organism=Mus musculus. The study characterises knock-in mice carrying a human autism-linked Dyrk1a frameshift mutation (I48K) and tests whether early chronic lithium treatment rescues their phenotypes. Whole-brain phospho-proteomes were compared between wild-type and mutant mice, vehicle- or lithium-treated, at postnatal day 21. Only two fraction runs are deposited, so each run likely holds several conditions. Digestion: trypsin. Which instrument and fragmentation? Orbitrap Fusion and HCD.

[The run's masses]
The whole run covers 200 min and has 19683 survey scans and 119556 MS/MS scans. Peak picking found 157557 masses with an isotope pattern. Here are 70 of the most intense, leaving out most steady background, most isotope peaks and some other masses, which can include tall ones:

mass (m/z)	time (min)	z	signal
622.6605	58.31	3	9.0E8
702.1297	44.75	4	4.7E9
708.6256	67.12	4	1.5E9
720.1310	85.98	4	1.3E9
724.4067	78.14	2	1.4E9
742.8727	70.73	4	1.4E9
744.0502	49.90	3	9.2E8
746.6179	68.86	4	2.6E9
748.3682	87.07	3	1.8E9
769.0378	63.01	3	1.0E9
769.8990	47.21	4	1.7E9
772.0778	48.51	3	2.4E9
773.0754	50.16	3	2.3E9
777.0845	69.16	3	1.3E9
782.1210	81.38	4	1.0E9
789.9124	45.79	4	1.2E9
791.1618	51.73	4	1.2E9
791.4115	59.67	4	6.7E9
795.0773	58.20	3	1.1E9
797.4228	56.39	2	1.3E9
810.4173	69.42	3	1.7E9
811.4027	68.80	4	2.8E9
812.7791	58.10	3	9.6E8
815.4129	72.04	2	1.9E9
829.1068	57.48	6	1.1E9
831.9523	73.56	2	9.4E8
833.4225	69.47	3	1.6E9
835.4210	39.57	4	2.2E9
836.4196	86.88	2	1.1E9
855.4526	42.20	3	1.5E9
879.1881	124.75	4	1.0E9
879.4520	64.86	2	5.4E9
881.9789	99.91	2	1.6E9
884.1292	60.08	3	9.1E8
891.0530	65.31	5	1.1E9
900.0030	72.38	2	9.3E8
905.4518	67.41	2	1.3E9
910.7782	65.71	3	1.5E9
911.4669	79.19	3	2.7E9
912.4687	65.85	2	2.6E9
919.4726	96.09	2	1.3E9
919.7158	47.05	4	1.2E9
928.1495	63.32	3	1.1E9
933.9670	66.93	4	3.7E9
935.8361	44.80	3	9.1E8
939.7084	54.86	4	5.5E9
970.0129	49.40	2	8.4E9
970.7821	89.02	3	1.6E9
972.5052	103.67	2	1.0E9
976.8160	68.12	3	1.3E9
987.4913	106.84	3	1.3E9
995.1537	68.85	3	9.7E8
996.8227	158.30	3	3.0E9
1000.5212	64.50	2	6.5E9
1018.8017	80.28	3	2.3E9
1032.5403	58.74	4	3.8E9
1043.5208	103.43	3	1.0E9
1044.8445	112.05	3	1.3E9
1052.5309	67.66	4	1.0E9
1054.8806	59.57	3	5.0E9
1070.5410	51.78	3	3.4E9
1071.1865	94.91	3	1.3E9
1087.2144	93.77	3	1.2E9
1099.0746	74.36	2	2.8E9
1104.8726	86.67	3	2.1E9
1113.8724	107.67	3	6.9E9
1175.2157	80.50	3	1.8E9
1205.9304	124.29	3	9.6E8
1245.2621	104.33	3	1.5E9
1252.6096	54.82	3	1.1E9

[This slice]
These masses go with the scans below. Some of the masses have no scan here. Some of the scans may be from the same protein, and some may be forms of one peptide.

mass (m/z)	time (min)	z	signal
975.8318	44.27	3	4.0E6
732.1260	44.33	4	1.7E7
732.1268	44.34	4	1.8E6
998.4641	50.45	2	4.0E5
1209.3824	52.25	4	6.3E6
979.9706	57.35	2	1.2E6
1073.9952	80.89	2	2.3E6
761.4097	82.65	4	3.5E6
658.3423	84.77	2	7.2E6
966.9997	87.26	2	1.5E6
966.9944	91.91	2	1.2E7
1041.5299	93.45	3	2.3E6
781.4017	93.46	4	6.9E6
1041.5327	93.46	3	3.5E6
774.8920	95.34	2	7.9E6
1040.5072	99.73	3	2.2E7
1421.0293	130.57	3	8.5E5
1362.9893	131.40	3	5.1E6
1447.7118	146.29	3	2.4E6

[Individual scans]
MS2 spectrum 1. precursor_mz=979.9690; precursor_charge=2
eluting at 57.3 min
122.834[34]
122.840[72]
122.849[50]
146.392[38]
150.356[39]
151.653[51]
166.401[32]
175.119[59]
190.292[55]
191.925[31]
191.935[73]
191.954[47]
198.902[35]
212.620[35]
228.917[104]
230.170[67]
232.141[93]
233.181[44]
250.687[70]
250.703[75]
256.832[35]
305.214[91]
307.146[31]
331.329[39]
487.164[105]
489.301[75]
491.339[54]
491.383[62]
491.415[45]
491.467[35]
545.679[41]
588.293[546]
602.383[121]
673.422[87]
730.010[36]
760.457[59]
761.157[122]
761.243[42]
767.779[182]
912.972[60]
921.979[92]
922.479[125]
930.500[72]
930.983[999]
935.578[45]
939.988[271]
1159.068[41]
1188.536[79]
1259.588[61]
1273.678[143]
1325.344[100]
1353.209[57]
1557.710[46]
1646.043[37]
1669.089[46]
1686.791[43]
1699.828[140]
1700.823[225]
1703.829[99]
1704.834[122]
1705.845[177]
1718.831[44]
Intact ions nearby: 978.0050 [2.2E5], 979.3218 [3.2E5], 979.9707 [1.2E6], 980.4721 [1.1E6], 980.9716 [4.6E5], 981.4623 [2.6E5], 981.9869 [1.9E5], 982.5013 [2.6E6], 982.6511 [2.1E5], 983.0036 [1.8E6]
Leading candidate: (tmtpro)-PSLASQTSAGS(ph)PC(cam)VGR
Confidence: 0.75
Close rivals: (tmtpro)-PSLASQTS(ph)AGSPC(cam)VGR - 0.05; (tmtpro)-PSLASQT(ph)SAGSPC(cam)VGR - 0.05
Source protein: Ubiquitin carboxyl-terminal hydrolase 54 (Usp54, Q8BL06)
Fragment annotation (top candidate): {"parent-98(2+)": 930.983, "y5": 588.293, "b11-98": 1273.678, "b3": 602.383, "y2": 232.141, "whole tag": 305.214, "b4": 673.422, "y12-98": 1188.536, "b2": 489.301, "y13-98": 1259.588, "b5": 760.457, "y1": 175.119}

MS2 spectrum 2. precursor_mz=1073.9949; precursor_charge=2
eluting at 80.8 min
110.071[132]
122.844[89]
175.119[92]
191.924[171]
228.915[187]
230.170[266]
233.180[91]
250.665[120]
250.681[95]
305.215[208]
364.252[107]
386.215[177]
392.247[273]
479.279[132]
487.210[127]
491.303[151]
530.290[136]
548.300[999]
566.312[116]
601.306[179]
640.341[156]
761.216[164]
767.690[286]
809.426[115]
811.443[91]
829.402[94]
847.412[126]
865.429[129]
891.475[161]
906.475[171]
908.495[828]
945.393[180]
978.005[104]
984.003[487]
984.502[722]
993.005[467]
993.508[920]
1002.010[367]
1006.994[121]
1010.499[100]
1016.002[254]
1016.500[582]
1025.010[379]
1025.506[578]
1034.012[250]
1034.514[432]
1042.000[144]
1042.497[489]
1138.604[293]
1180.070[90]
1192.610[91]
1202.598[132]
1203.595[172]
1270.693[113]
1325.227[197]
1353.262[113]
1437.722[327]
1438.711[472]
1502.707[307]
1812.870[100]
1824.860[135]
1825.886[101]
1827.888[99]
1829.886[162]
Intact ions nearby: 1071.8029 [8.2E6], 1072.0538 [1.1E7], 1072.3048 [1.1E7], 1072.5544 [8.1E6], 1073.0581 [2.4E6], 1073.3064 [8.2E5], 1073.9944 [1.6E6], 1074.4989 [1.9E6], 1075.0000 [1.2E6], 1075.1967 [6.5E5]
Leading candidate: (tmtpro)-SSSPS(ph)DFM(ox)PPLSQGPGR
Confidence: 0.75
Close rivals: (tmtpro)-SSS(ph)PSDFM(ox)PPLSQGPGR - 0.20
Source protein: Ubiquitin carboxyl-terminal hydrolase 54 (Usp54, Q8BL06)
Fragment annotation (top candidate): {"b3-18": 548.300, "y9": 908.495, "parent-98(2+)+i": 1025.506, "parent-98(2+)": 1025.010, "y11-64": 1138.604, "b1": 392.247, "whole tag": 305.215, "b6": 945.393, "y6": 601.306, "y4": 386.215, "y11+i": 1203.595, "y9-17": 891.475, "parent-64(2+)": 1042.000, "y11": 1202.598, "b2": 479.279, "b6-98": 847.412, "b3": 566.312, "a1": 364.252, "y1": 175.119, "y8": 811.443}

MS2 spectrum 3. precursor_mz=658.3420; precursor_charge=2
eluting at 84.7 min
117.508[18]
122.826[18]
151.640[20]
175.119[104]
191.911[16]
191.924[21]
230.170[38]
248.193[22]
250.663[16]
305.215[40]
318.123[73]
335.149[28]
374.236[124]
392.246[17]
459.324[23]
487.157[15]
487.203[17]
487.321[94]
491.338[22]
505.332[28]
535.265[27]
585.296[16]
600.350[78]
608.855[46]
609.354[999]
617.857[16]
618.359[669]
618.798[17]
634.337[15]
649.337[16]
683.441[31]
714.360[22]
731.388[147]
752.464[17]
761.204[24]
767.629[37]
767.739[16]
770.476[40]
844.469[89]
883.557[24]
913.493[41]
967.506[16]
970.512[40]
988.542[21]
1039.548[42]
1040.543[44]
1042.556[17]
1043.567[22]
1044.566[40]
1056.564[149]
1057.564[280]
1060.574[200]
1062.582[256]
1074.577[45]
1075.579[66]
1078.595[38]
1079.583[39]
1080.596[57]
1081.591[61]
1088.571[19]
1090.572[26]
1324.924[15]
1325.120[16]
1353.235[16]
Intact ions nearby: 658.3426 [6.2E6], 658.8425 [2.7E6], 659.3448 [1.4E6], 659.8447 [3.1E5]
Leading candidate: (tmtpro)-S(ph)LPVSIC(cam)R
Confidence: 0.99
Source protein: SAM and SH3 domain-containing protein 1 (Sash1, P59808)
Fragment annotation: {"parent-98(2+)": 609.354, "y6": 731.388, "y1": 175.119, "b2-98": 487.321, "y7": 844.469, "y2-17": 318.123, "b5-98": 770.476, "whole tag": 305.215, "b4-98": 683.441, "y2": 335.149, "y4": 535.265, "b6-98": 883.557, "y6-17": 714.360, "b2": 585.296, "parent-18(2+)": 649.337, "y5": 634.337}

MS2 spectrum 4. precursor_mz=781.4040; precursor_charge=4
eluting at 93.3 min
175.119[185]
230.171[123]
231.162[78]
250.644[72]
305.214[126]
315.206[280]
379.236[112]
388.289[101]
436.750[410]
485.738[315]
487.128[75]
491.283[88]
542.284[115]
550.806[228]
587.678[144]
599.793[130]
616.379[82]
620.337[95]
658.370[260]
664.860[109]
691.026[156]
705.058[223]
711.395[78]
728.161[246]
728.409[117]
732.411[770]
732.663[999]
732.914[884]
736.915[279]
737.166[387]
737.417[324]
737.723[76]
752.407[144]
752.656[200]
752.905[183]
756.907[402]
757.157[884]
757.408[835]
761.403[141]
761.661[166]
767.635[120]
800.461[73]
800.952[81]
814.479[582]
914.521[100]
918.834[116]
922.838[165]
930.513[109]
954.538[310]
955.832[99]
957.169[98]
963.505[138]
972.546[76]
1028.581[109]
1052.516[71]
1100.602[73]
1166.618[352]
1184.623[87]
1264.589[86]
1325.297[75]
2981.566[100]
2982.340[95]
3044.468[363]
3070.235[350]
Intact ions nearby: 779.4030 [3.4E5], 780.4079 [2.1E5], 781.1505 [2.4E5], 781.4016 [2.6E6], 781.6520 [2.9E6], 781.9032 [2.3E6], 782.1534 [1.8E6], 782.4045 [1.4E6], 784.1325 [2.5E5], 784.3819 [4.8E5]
Leading candidate: (tmtpro)-RVS(ph)QDLDVEK(tmtpro)PDAS(ph)PTSLQLR
Confidence: 0.99
Source protein: SAM and SH3 domain-containing protein 1 (Sash1, P59808)
Fragment annotation: {"parent-98(4+)+i": 757.157, "parent-98(4+)+2i": 757.408, "y7": 814.479, "b5-98(2+)": 436.750, "parent-98(4+)": 756.907, "y11-98": 1166.618, "b5(2+)": 485.738, "y9-98": 954.538, "b3-98(2+)": 315.206, "b7-98(2+)": 550.806, "y1": 175.119, "b12(3+)": 691.026, "b7(2+)": 599.793, "whole tag": 305.214, "b6(2+)": 542.284, "b4-98(2+)": 379.236, "b9-98(2+)": 664.860, "b10(3+)": 620.337, "y11": 1264.589, "y5": 616.379, "b1(2+)": 231.162, "b7-98": 1100.602, "y9": 1052.516}

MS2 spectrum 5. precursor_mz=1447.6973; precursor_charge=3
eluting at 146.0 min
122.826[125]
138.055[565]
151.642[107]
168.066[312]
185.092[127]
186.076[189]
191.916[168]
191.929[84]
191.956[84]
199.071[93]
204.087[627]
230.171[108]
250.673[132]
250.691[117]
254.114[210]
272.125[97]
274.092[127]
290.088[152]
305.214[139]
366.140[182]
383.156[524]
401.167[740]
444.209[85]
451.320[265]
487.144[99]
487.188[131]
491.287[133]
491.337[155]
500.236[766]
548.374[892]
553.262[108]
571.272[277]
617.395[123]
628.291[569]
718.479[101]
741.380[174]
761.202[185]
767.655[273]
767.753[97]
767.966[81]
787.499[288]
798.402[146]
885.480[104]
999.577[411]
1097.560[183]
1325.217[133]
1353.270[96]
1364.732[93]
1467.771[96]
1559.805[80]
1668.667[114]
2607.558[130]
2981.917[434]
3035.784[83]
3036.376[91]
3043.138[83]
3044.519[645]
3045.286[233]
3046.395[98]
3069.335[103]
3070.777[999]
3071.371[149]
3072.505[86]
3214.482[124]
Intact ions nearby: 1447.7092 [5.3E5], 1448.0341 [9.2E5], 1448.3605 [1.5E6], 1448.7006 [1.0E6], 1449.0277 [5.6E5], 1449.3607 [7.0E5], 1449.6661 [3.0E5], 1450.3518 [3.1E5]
Leading candidate: (ac)-AASEVAGLGAGTPS(ph)PSESSALC(cam)ASK(tmtpro)SDESLPDGLS(ph)PK(tmtpro)
Confidence: 0.20
Close rivals: (ac)-AASEVAGLGAGTPSPSESSALC(cam)ASK(tmtpro)SDES(ph)LPDGLS(ph)PK(tmtpro) - 0.20; (ac)-AASEVAGLGAGT(ph)PSPSESSALC(cam)ASK(tmtpro)SDESLPDGLS(ph)PK(tmtpro) - 0.15; (ac)-AASEVAGLGAGTPSPSESSALC(cam)ASK(tmtpro)S(ph)DESLPDGLS(ph)PK(tmtpro) - 0.10
Source protein: RING finger protein 214 (Rnf214, Q8BFU3), if the peptide is right
Fragment annotation (top candidate): {"y2": 548.374, "b5": 500.236, "b4": 401.167, "b7": 628.291, "b4-18": 383.156, "y7-98": 999.577, "y5-98": 787.499, "b6": 571.272, "y1": 451.320, "b3-18": 254.114, "y7": 1097.560, "b8": 741.380, "b9": 798.402, "whole tag": 305.214, "b2": 185.092, "y3-98": 617.395, "b6-18": 553.262, "y5": 885.480, "b3": 272.125}

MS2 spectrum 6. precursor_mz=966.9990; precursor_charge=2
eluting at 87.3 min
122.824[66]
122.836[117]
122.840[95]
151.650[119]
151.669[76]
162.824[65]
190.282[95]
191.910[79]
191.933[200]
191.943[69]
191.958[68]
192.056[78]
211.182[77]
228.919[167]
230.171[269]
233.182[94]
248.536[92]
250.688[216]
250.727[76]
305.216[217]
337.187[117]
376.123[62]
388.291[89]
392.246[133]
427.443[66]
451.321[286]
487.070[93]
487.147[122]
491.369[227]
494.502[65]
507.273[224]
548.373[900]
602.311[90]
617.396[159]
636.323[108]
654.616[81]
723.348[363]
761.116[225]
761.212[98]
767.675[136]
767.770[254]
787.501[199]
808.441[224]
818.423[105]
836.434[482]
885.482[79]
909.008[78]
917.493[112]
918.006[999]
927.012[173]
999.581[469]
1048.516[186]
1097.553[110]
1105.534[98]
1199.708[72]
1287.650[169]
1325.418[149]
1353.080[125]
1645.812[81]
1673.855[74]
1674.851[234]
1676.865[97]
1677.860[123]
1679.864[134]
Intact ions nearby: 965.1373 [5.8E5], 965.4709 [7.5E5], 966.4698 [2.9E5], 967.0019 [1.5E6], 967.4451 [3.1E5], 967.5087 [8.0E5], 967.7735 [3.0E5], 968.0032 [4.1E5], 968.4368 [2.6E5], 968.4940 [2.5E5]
Leading candidate: (tmtpro)-SDESLPDGLS(ph)PK(tmtpro)
Confidence: 0.99
Source protein: RING finger protein 214 (Rnf214, Q8BFU3)
Fragment annotation: {"parent-98(2+)": 918.006, "y2": 548.373, "b5": 836.434, "y7-98": 999.581, "b4": 723.348, "y1": 451.321, "a5": 808.441, "b2": 507.273, "whole tag": 305.216, "y5-98": 787.501, "b7": 1048.516, "b10-98": 1287.650, "y3-98": 617.396, "b1": 392.246, "y7": 1097.553, "b3": 636.323, "b5-18": 818.423, "b8": 1105.534, "y5": 885.482}

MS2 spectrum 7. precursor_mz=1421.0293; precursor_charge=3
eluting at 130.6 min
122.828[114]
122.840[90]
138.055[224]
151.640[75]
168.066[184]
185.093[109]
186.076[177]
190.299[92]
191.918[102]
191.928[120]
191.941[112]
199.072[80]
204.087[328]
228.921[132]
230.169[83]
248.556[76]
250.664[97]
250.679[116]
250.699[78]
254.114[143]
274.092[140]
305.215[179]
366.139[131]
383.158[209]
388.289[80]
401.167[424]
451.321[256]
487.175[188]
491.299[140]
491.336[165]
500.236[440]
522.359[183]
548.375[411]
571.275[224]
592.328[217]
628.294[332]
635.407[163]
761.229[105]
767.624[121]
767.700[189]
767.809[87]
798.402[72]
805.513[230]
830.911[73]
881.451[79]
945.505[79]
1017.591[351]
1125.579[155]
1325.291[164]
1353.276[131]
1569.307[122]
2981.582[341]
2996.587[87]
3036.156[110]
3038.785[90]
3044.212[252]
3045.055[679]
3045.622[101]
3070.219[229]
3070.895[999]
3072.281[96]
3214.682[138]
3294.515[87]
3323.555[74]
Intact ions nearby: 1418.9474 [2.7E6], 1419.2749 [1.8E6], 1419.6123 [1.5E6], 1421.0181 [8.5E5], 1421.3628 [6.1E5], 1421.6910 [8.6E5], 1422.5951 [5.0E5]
Leading candidate: (ac)-AASEVAGLGAGTPSPSESSALC(cam)ASK(tmtpro)SDES(ph)LPDGLSPK(tmtpro)
Confidence: 0.25
Close rivals: (ac)-AASEVAGLGAGTPS(ph)PSESSALC(cam)ASK(tmtpro)SDESLPDGLSPK(tmtpro) - 0.15; (ac)-AASEVAGLGAGT(ph)PSPSESSALC(cam)ASK(tmtpro)SDESLPDGLSPK(tmtpro) - 0.10; (ac)-AASEVAGLGAGTPSPSESSALC(cam)ASK(tmtpro)S(ph)DESLPDGLSPK(tmtpro) - 0.10
Source protein: RING finger protein 214 (Rnf214, Q8BFU3), if the peptide is right
Fragment annotation (top candidate): {"b5": 500.236, "b4": 401.167, "y2": 548.375, "y7": 1017.591, "b7": 628.294, "y1": 451.321, "y5": 805.513, "b6": 571.275, "b4-18": 383.158, "whole tag": 305.215, "y3": 635.407, "b3-18": 254.114, "b2": 185.093, "b31-18": 3323.555, "b9": 798.402}

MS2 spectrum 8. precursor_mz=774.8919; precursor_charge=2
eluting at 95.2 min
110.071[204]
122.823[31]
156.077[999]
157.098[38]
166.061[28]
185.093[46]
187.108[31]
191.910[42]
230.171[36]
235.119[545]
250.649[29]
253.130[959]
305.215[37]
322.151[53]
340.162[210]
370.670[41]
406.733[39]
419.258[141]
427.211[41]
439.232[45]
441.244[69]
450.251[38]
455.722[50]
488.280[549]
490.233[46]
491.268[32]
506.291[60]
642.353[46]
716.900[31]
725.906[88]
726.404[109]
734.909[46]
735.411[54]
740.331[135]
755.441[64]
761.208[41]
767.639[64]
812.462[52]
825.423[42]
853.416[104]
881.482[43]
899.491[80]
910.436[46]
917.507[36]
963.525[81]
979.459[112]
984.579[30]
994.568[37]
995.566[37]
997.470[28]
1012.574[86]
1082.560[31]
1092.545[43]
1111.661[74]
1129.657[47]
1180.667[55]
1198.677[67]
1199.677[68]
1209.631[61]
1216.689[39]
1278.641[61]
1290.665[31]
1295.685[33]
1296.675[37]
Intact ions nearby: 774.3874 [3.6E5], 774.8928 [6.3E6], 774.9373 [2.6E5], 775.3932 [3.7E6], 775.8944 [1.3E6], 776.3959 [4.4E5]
Leading candidate: (tmtpro)-NS(ph)PGLGSLVSPH
Confidence: 0.99
Source protein: RING finger protein 214 (Rnf214, Q8BFU3)
Fragment annotation: {"y1": 156.077, "y2": 253.130, "b2-98": 488.280, "y2-18": 235.119, "y3": 340.162, "imm(H)": 110.071, "b1": 419.258, "b4": 740.331, "b7-18": 979.459, "parent-98(2+)+i": 726.404, "b5": 853.416, "parent-98(2+)": 725.906, "b8-98": 1012.574, "y10": 963.525, "b7-98": 899.491, "b10-98+i": 1199.677, "b10-98": 1198.677, "b5-98": 755.441, "b9": 1209.631, "b10-18": 1278.641, "y3-18": 322.151, "b6-98": 812.462, "b4-98": 642.353, "b6": 910.436, "internal-SP": 185.093, "y4": 439.232, "b8-18": 1092.545, "a5": 825.423, "internal-SP-28": 157.098, "whole tag": 305.215, "internal-VS": 187.108, "b7": 997.470}

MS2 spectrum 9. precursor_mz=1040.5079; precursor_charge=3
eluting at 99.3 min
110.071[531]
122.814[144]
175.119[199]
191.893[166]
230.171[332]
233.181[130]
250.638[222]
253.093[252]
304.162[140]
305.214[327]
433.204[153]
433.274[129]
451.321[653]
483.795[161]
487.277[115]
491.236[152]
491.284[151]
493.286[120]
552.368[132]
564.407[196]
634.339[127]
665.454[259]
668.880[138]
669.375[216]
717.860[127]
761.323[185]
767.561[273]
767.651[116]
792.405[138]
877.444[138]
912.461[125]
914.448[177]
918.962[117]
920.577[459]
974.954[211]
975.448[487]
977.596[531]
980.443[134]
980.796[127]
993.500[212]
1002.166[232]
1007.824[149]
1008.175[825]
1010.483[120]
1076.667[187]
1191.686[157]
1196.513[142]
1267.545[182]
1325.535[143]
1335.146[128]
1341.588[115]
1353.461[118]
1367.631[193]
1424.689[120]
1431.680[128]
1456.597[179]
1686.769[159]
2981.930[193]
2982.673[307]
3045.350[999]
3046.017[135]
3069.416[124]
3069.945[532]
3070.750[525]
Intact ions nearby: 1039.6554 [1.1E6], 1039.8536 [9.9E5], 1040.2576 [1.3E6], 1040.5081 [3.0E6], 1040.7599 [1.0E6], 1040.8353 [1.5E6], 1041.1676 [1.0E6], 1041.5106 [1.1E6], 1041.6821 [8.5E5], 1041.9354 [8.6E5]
Leading candidate: (tmtpro)-QTS(ph)K(tmtpro)GEDVGYVASEITMSDEER
Confidence: 0.40
Close rivals: (tmtpro)-QT(ph)SK(tmtpro)GEDVGYVASEITMSDEER - 0.40; (tmtpro)-QTSK(tmtpro)GEDVGY(ph)VASEITMSDEER - 0.05
Source protein: SAM and SH3 domain-containing protein 1 (Sash1, P59808)
Fragment annotation (top candidate): {"whole tag": 305.214, "y1": 175.119, "y11": 1267.545, "y3": 433.204, "y10": 1196.513, "y2": 304.162, "b10(2+)": 877.444, "y8": 980.443, "b1": 433.274, "b19-18(2+)": 1335.146, "b7(2+)": 717.860}

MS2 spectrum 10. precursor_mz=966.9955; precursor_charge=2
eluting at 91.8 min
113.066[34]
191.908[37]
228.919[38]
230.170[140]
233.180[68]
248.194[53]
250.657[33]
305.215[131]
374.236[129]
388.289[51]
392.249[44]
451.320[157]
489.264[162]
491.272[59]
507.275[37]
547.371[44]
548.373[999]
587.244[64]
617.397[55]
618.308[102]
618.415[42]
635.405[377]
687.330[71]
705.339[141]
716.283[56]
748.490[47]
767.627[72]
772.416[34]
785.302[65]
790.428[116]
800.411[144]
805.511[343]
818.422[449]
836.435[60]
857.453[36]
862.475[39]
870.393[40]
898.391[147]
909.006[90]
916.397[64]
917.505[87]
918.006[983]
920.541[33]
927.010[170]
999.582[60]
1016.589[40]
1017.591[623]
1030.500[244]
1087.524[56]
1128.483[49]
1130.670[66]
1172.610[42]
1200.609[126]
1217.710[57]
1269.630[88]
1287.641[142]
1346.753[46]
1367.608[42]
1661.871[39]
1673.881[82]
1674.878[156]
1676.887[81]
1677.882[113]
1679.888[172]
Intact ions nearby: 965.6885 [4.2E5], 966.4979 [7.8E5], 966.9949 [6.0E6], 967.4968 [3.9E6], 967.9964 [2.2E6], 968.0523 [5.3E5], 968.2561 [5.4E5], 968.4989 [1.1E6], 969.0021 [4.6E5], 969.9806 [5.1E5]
Leading candidate: (tmtpro)-S(ph)DESLPDGLSPK(tmtpro)
Confidence: 0.99
Source protein: RING finger protein 214 (Rnf214, Q8BFU3)
Fragment annotation: {"y2": 548.373, "parent-98(2+)": 918.006, "y7": 1017.591, "b5-98": 818.422, "y3": 635.405, "y5": 805.511, "b7-98": 1030.500, "b2-98": 489.264, "y1": 451.320, "b5-18": 898.391, "b10-98": 1287.641, "b4-98": 705.339, "whole tag": 305.215, "b9-98": 1200.609, "b3-98": 618.308, "y8": 1130.670, "b4-18": 785.302, "b5": 916.397, "b2": 587.244, "y7-18": 999.582, "y9": 1217.710, "b3": 716.283, "b8-98": 1087.524, "y3-18": 617.397, "b7": 1128.483, "y4": 748.490, "y10": 1346.753, "b10-18": 1367.608, "y6": 920.541}

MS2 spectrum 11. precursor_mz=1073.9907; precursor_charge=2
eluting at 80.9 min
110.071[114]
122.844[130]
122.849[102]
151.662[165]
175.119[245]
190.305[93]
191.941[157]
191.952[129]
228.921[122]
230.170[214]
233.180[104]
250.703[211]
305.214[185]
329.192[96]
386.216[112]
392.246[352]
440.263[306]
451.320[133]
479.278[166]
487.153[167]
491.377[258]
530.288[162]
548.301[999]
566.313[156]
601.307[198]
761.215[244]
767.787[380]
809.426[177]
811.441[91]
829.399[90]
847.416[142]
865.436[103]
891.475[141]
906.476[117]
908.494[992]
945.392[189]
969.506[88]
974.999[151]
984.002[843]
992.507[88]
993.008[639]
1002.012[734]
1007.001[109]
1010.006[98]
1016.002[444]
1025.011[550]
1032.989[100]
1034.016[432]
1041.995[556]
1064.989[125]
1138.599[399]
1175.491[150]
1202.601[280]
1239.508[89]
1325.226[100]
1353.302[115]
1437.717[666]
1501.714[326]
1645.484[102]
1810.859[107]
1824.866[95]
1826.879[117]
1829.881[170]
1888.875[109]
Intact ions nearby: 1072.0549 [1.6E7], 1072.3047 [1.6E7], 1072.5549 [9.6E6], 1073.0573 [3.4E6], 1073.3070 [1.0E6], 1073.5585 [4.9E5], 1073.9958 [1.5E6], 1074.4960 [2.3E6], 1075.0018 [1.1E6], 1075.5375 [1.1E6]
Leading candidate: (tmtpro)-SSS(ph)PSDFM(ox)PPLSQGPGR
Confidence: 0.85
Close rivals: (tmtpro)-SSSPS(ph)DFM(ox)PPLSQGPGR - 0.15
Source protein: Ubiquitin carboxyl-terminal hydrolase 54 (Usp54, Q8BL06)
Fragment annotation (top candidate): {"b3-98": 548.301, "y9": 908.494, "y14-64": 1437.717, "parent-64(2+)": 1041.995, "parent-98(2+)": 1025.011, "y11-64": 1138.599, "b1": 392.246, "y14": 1501.714, "y11": 1202.601, "y1": 175.119, "y6": 601.307, "b6": 945.392, "whole tag": 305.214, "b2": 479.278, "b8-64": 1175.491, "b6-98": 847.416, "y9-17": 891.475, "parent-18(2+)": 1064.989, "y4": 386.216, "y3": 329.192, "y8": 811.441, "y16-98(2+)": 829.399, "b8": 1239.508}

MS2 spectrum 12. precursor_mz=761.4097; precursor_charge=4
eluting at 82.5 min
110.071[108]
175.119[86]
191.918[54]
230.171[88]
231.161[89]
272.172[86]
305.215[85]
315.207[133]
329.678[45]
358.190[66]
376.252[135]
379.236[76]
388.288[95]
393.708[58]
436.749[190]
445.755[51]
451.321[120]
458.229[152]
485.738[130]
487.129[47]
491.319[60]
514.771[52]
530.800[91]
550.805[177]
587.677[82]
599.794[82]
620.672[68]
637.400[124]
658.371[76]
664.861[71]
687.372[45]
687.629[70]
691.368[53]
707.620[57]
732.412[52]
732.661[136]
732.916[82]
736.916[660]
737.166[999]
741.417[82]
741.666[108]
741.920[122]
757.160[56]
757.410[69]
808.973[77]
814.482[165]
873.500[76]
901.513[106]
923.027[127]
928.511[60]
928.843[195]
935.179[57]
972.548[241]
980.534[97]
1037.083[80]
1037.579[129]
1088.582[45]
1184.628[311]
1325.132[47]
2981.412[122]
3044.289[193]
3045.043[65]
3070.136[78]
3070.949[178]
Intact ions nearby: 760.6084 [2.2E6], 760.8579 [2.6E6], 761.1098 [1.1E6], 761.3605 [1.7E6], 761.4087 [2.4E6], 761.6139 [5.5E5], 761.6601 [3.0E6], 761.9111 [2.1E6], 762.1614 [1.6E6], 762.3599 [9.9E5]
Against scan 4, the neutral mass is about 79.98 Da lighter. Shared peaks include that scan's b1(2+), b5(2+), b7(2+), y1 and y7. Moved by the same mass: that scan's y9 to 972.548, y11 to 1184.628.
Leading candidate: (tmtpro)-RVS(ph)QDLDVEK(tmtpro)PDASPTSLQLR
Confidence: 0.99
Source protein: SAM and SH3 domain-containing protein 1 (Sash1, P59808)
Fragment annotation: {"parent-98(4+)+i": 737.166, "parent-98(4+)": 736.916, "y11": 1184.628, "y9": 972.548, "b5-98(2+)": 436.749, "b7-98(2+)": 550.805, "y7": 814.482, "b3-98(2+)": 315.207, "b5(2+)": 485.738, "y16(2+)+i": 1037.579, "y14(2+)": 923.027, "y8": 901.513, "y15(2+)": 980.534, "b1(2+)": 231.161, "y1": 175.119, "whole tag": 305.215, "b7(2+)": 599.794, "y16(2+)": 1037.083, "y12(2+)": 808.973, "b4-98(2+)": 379.236, "y13(2+)": 873.500, "b9-98(2+)": 664.861, "parent-17(4+)+i": 757.410, "parent-17(4+)": 757.160}

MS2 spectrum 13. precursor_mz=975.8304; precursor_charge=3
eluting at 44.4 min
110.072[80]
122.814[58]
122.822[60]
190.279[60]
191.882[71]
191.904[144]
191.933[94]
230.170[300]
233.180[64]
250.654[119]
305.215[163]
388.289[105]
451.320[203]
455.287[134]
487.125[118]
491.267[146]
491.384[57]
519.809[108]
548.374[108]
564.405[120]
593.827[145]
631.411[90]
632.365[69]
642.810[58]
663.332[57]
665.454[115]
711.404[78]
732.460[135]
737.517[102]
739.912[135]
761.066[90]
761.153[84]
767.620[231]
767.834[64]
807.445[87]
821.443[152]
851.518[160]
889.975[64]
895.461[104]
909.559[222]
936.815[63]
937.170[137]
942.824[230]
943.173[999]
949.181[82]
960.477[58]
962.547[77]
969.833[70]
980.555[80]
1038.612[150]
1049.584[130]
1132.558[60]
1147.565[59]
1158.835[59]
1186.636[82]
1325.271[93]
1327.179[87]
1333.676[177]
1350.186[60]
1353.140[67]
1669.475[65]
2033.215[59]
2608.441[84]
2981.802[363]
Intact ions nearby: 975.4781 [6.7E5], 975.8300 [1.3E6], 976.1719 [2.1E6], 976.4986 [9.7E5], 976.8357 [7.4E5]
Leading candidate: (tmtpro)-K(tmtpro)GDEPQASGYHS(ph)EGETLK(tmtpro)
Confidence: 0.99
Source protein: Ubiquitin carboxyl-terminal hydrolase 54 (Usp54, Q8BL06)
Fragment annotation: {"parent-98(3+)": 943.173, "b3": 909.559, "y1": 451.320, "whole tag": 305.215, "y5": 851.518, "b10(2+)": 821.443, "b4": 1038.612, "y8-98(2+)": 593.827, "b9(2+)": 739.912, "b3(2+)": 455.287, "y7-98": 1049.584, "y2": 564.405, "y3": 665.454, "b4(2+)": 519.809, "y14-98(2+)": 895.461, "b1": 737.517, "y8-98": 1186.636, "y6": 980.555, "imm(H)": 110.072, "b8(2+)": 711.404, "y6-18": 962.547, "parent-18(3+)": 969.833, "b6(2+)": 632.365, "b11(2+)": 889.975, "b16-98(2+)": 1132.558, "y7": 1147.565, "y8(2+)": 642.810}

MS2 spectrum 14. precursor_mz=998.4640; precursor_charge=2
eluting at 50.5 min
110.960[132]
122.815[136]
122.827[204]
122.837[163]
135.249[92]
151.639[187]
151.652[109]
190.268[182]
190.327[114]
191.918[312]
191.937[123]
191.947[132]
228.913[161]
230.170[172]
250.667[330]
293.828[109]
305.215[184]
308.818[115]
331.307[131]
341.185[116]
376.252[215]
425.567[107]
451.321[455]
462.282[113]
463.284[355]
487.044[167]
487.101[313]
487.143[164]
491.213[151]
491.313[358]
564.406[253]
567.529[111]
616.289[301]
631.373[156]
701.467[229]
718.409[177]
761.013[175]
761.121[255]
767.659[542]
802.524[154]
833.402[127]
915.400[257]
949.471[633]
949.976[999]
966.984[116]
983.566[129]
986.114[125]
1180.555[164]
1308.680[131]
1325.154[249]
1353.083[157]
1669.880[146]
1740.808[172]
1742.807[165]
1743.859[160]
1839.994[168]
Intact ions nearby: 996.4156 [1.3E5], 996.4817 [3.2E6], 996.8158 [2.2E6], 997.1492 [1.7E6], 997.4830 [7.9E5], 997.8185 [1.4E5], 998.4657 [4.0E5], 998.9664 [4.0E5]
Leading candidate: (tmtpro)-ASPASPVS(ph)PSDC(cam)PSPR
Confidence: 0.90
Source protein: SAM and SH3 domain-containing protein 1 (Sash1, P59808)
Fragment annotation: {"parent-98(2+)+i": 949.976, "parent-98(2+)": 949.471, "b2": 463.284, "y5": 616.289, "y8": 915.400, "b1": 376.252, "whole tag": 305.215, "b5": 718.409, "b4": 631.373}

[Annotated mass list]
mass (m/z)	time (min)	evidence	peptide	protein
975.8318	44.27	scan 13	(tmtpro)-K(tmtpro)GDEPQASGYHS(ph)EGETLK(tmtpro)	Usp54
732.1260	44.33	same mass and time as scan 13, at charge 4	(tmtpro)-K(tmtpro)GDEPQASGYHS(ph)EGETLK(tmtpro)	Usp54
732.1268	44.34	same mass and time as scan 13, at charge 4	(tmtpro)-K(tmtpro)GDEPQASGYHS(ph)EGETLK(tmtpro)	Usp54
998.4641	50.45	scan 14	(tmtpro)-ASPASPVS(ph)PSDC(cam)PSPR	Sash1
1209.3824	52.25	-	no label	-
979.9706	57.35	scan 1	(tmtpro)-PSLASQTSAGS(ph)PC(cam)VGR (site uncertain)	Usp54
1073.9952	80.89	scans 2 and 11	(tmtpro)-SSS(ph)PSDFM(ox)PPLSQGPGR (site uncertain)	Usp54
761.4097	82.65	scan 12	(tmtpro)-RVS(ph)QDLDVEK(tmtpro)PDASPTSLQLR	Sash1
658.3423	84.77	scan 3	(tmtpro)-S(ph)LPVSIC(cam)R	Sash1
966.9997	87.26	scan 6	(tmtpro)-SDESLPDGLS(ph)PK(tmtpro)	Rnf214
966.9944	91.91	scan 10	(tmtpro)-S(ph)DESLPDGLSPK(tmtpro)	Rnf214
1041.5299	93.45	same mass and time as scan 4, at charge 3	(tmtpro)-RVS(ph)QDLDVEK(tmtpro)PDAS(ph)PTSLQLR	Sash1
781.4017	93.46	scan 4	(tmtpro)-RVS(ph)QDLDVEK(tmtpro)PDAS(ph)PTSLQLR	Sash1
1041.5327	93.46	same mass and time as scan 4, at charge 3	(tmtpro)-RVS(ph)QDLDVEK(tmtpro)PDAS(ph)PTSLQLR	Sash1
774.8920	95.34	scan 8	(tmtpro)-NS(ph)PGLGSLVSPH	Rnf214
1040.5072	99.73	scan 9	(tmtpro)-QTS(ph)K(tmtpro)GEDVGYVASEITMSDEER (site uncertain)	Sash1
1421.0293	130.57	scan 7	(ac)-AASEVAGLGAGTPSPSESSALC(cam)ASK(tmtpro)SDES(ph)LPDGLSPK(tmtpro) (only a guess)	Rnf214, if the peptide is right
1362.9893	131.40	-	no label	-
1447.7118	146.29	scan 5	(ac)-AASEVAGLGAGTPS(ph)PSESSALC(cam)ASK(tmtpro)SDESLPDGLS(ph)PK(tmtpro) (only a guess)	Rnf214, if the peptide is right

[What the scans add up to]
- Scans 1, 2, 11 and 13: 3 peptides of Ubiquitin carboxyl-terminal hydrolase 54 (Usp54, Q8BL06). These scans cover residues 413-430, 462-477 and 1111-1127 of its 1588 residues.
- Scans 3, 4, 9, 12 and 14: 4 peptides of SAM and SH3 domain-containing protein 1 (Sash1, P59808). These scans cover residues 81-101, 161-182, 805-812 and 1007-1022 of its 1230 residues.
- Scans 6, 8 and 10: 2 peptides of RING finger protein 214 (Rnf214, Q8BFU3). These scans cover residues 27-38 and 510-521 of its 668 residues. Scans 5 and 7 may belong here too.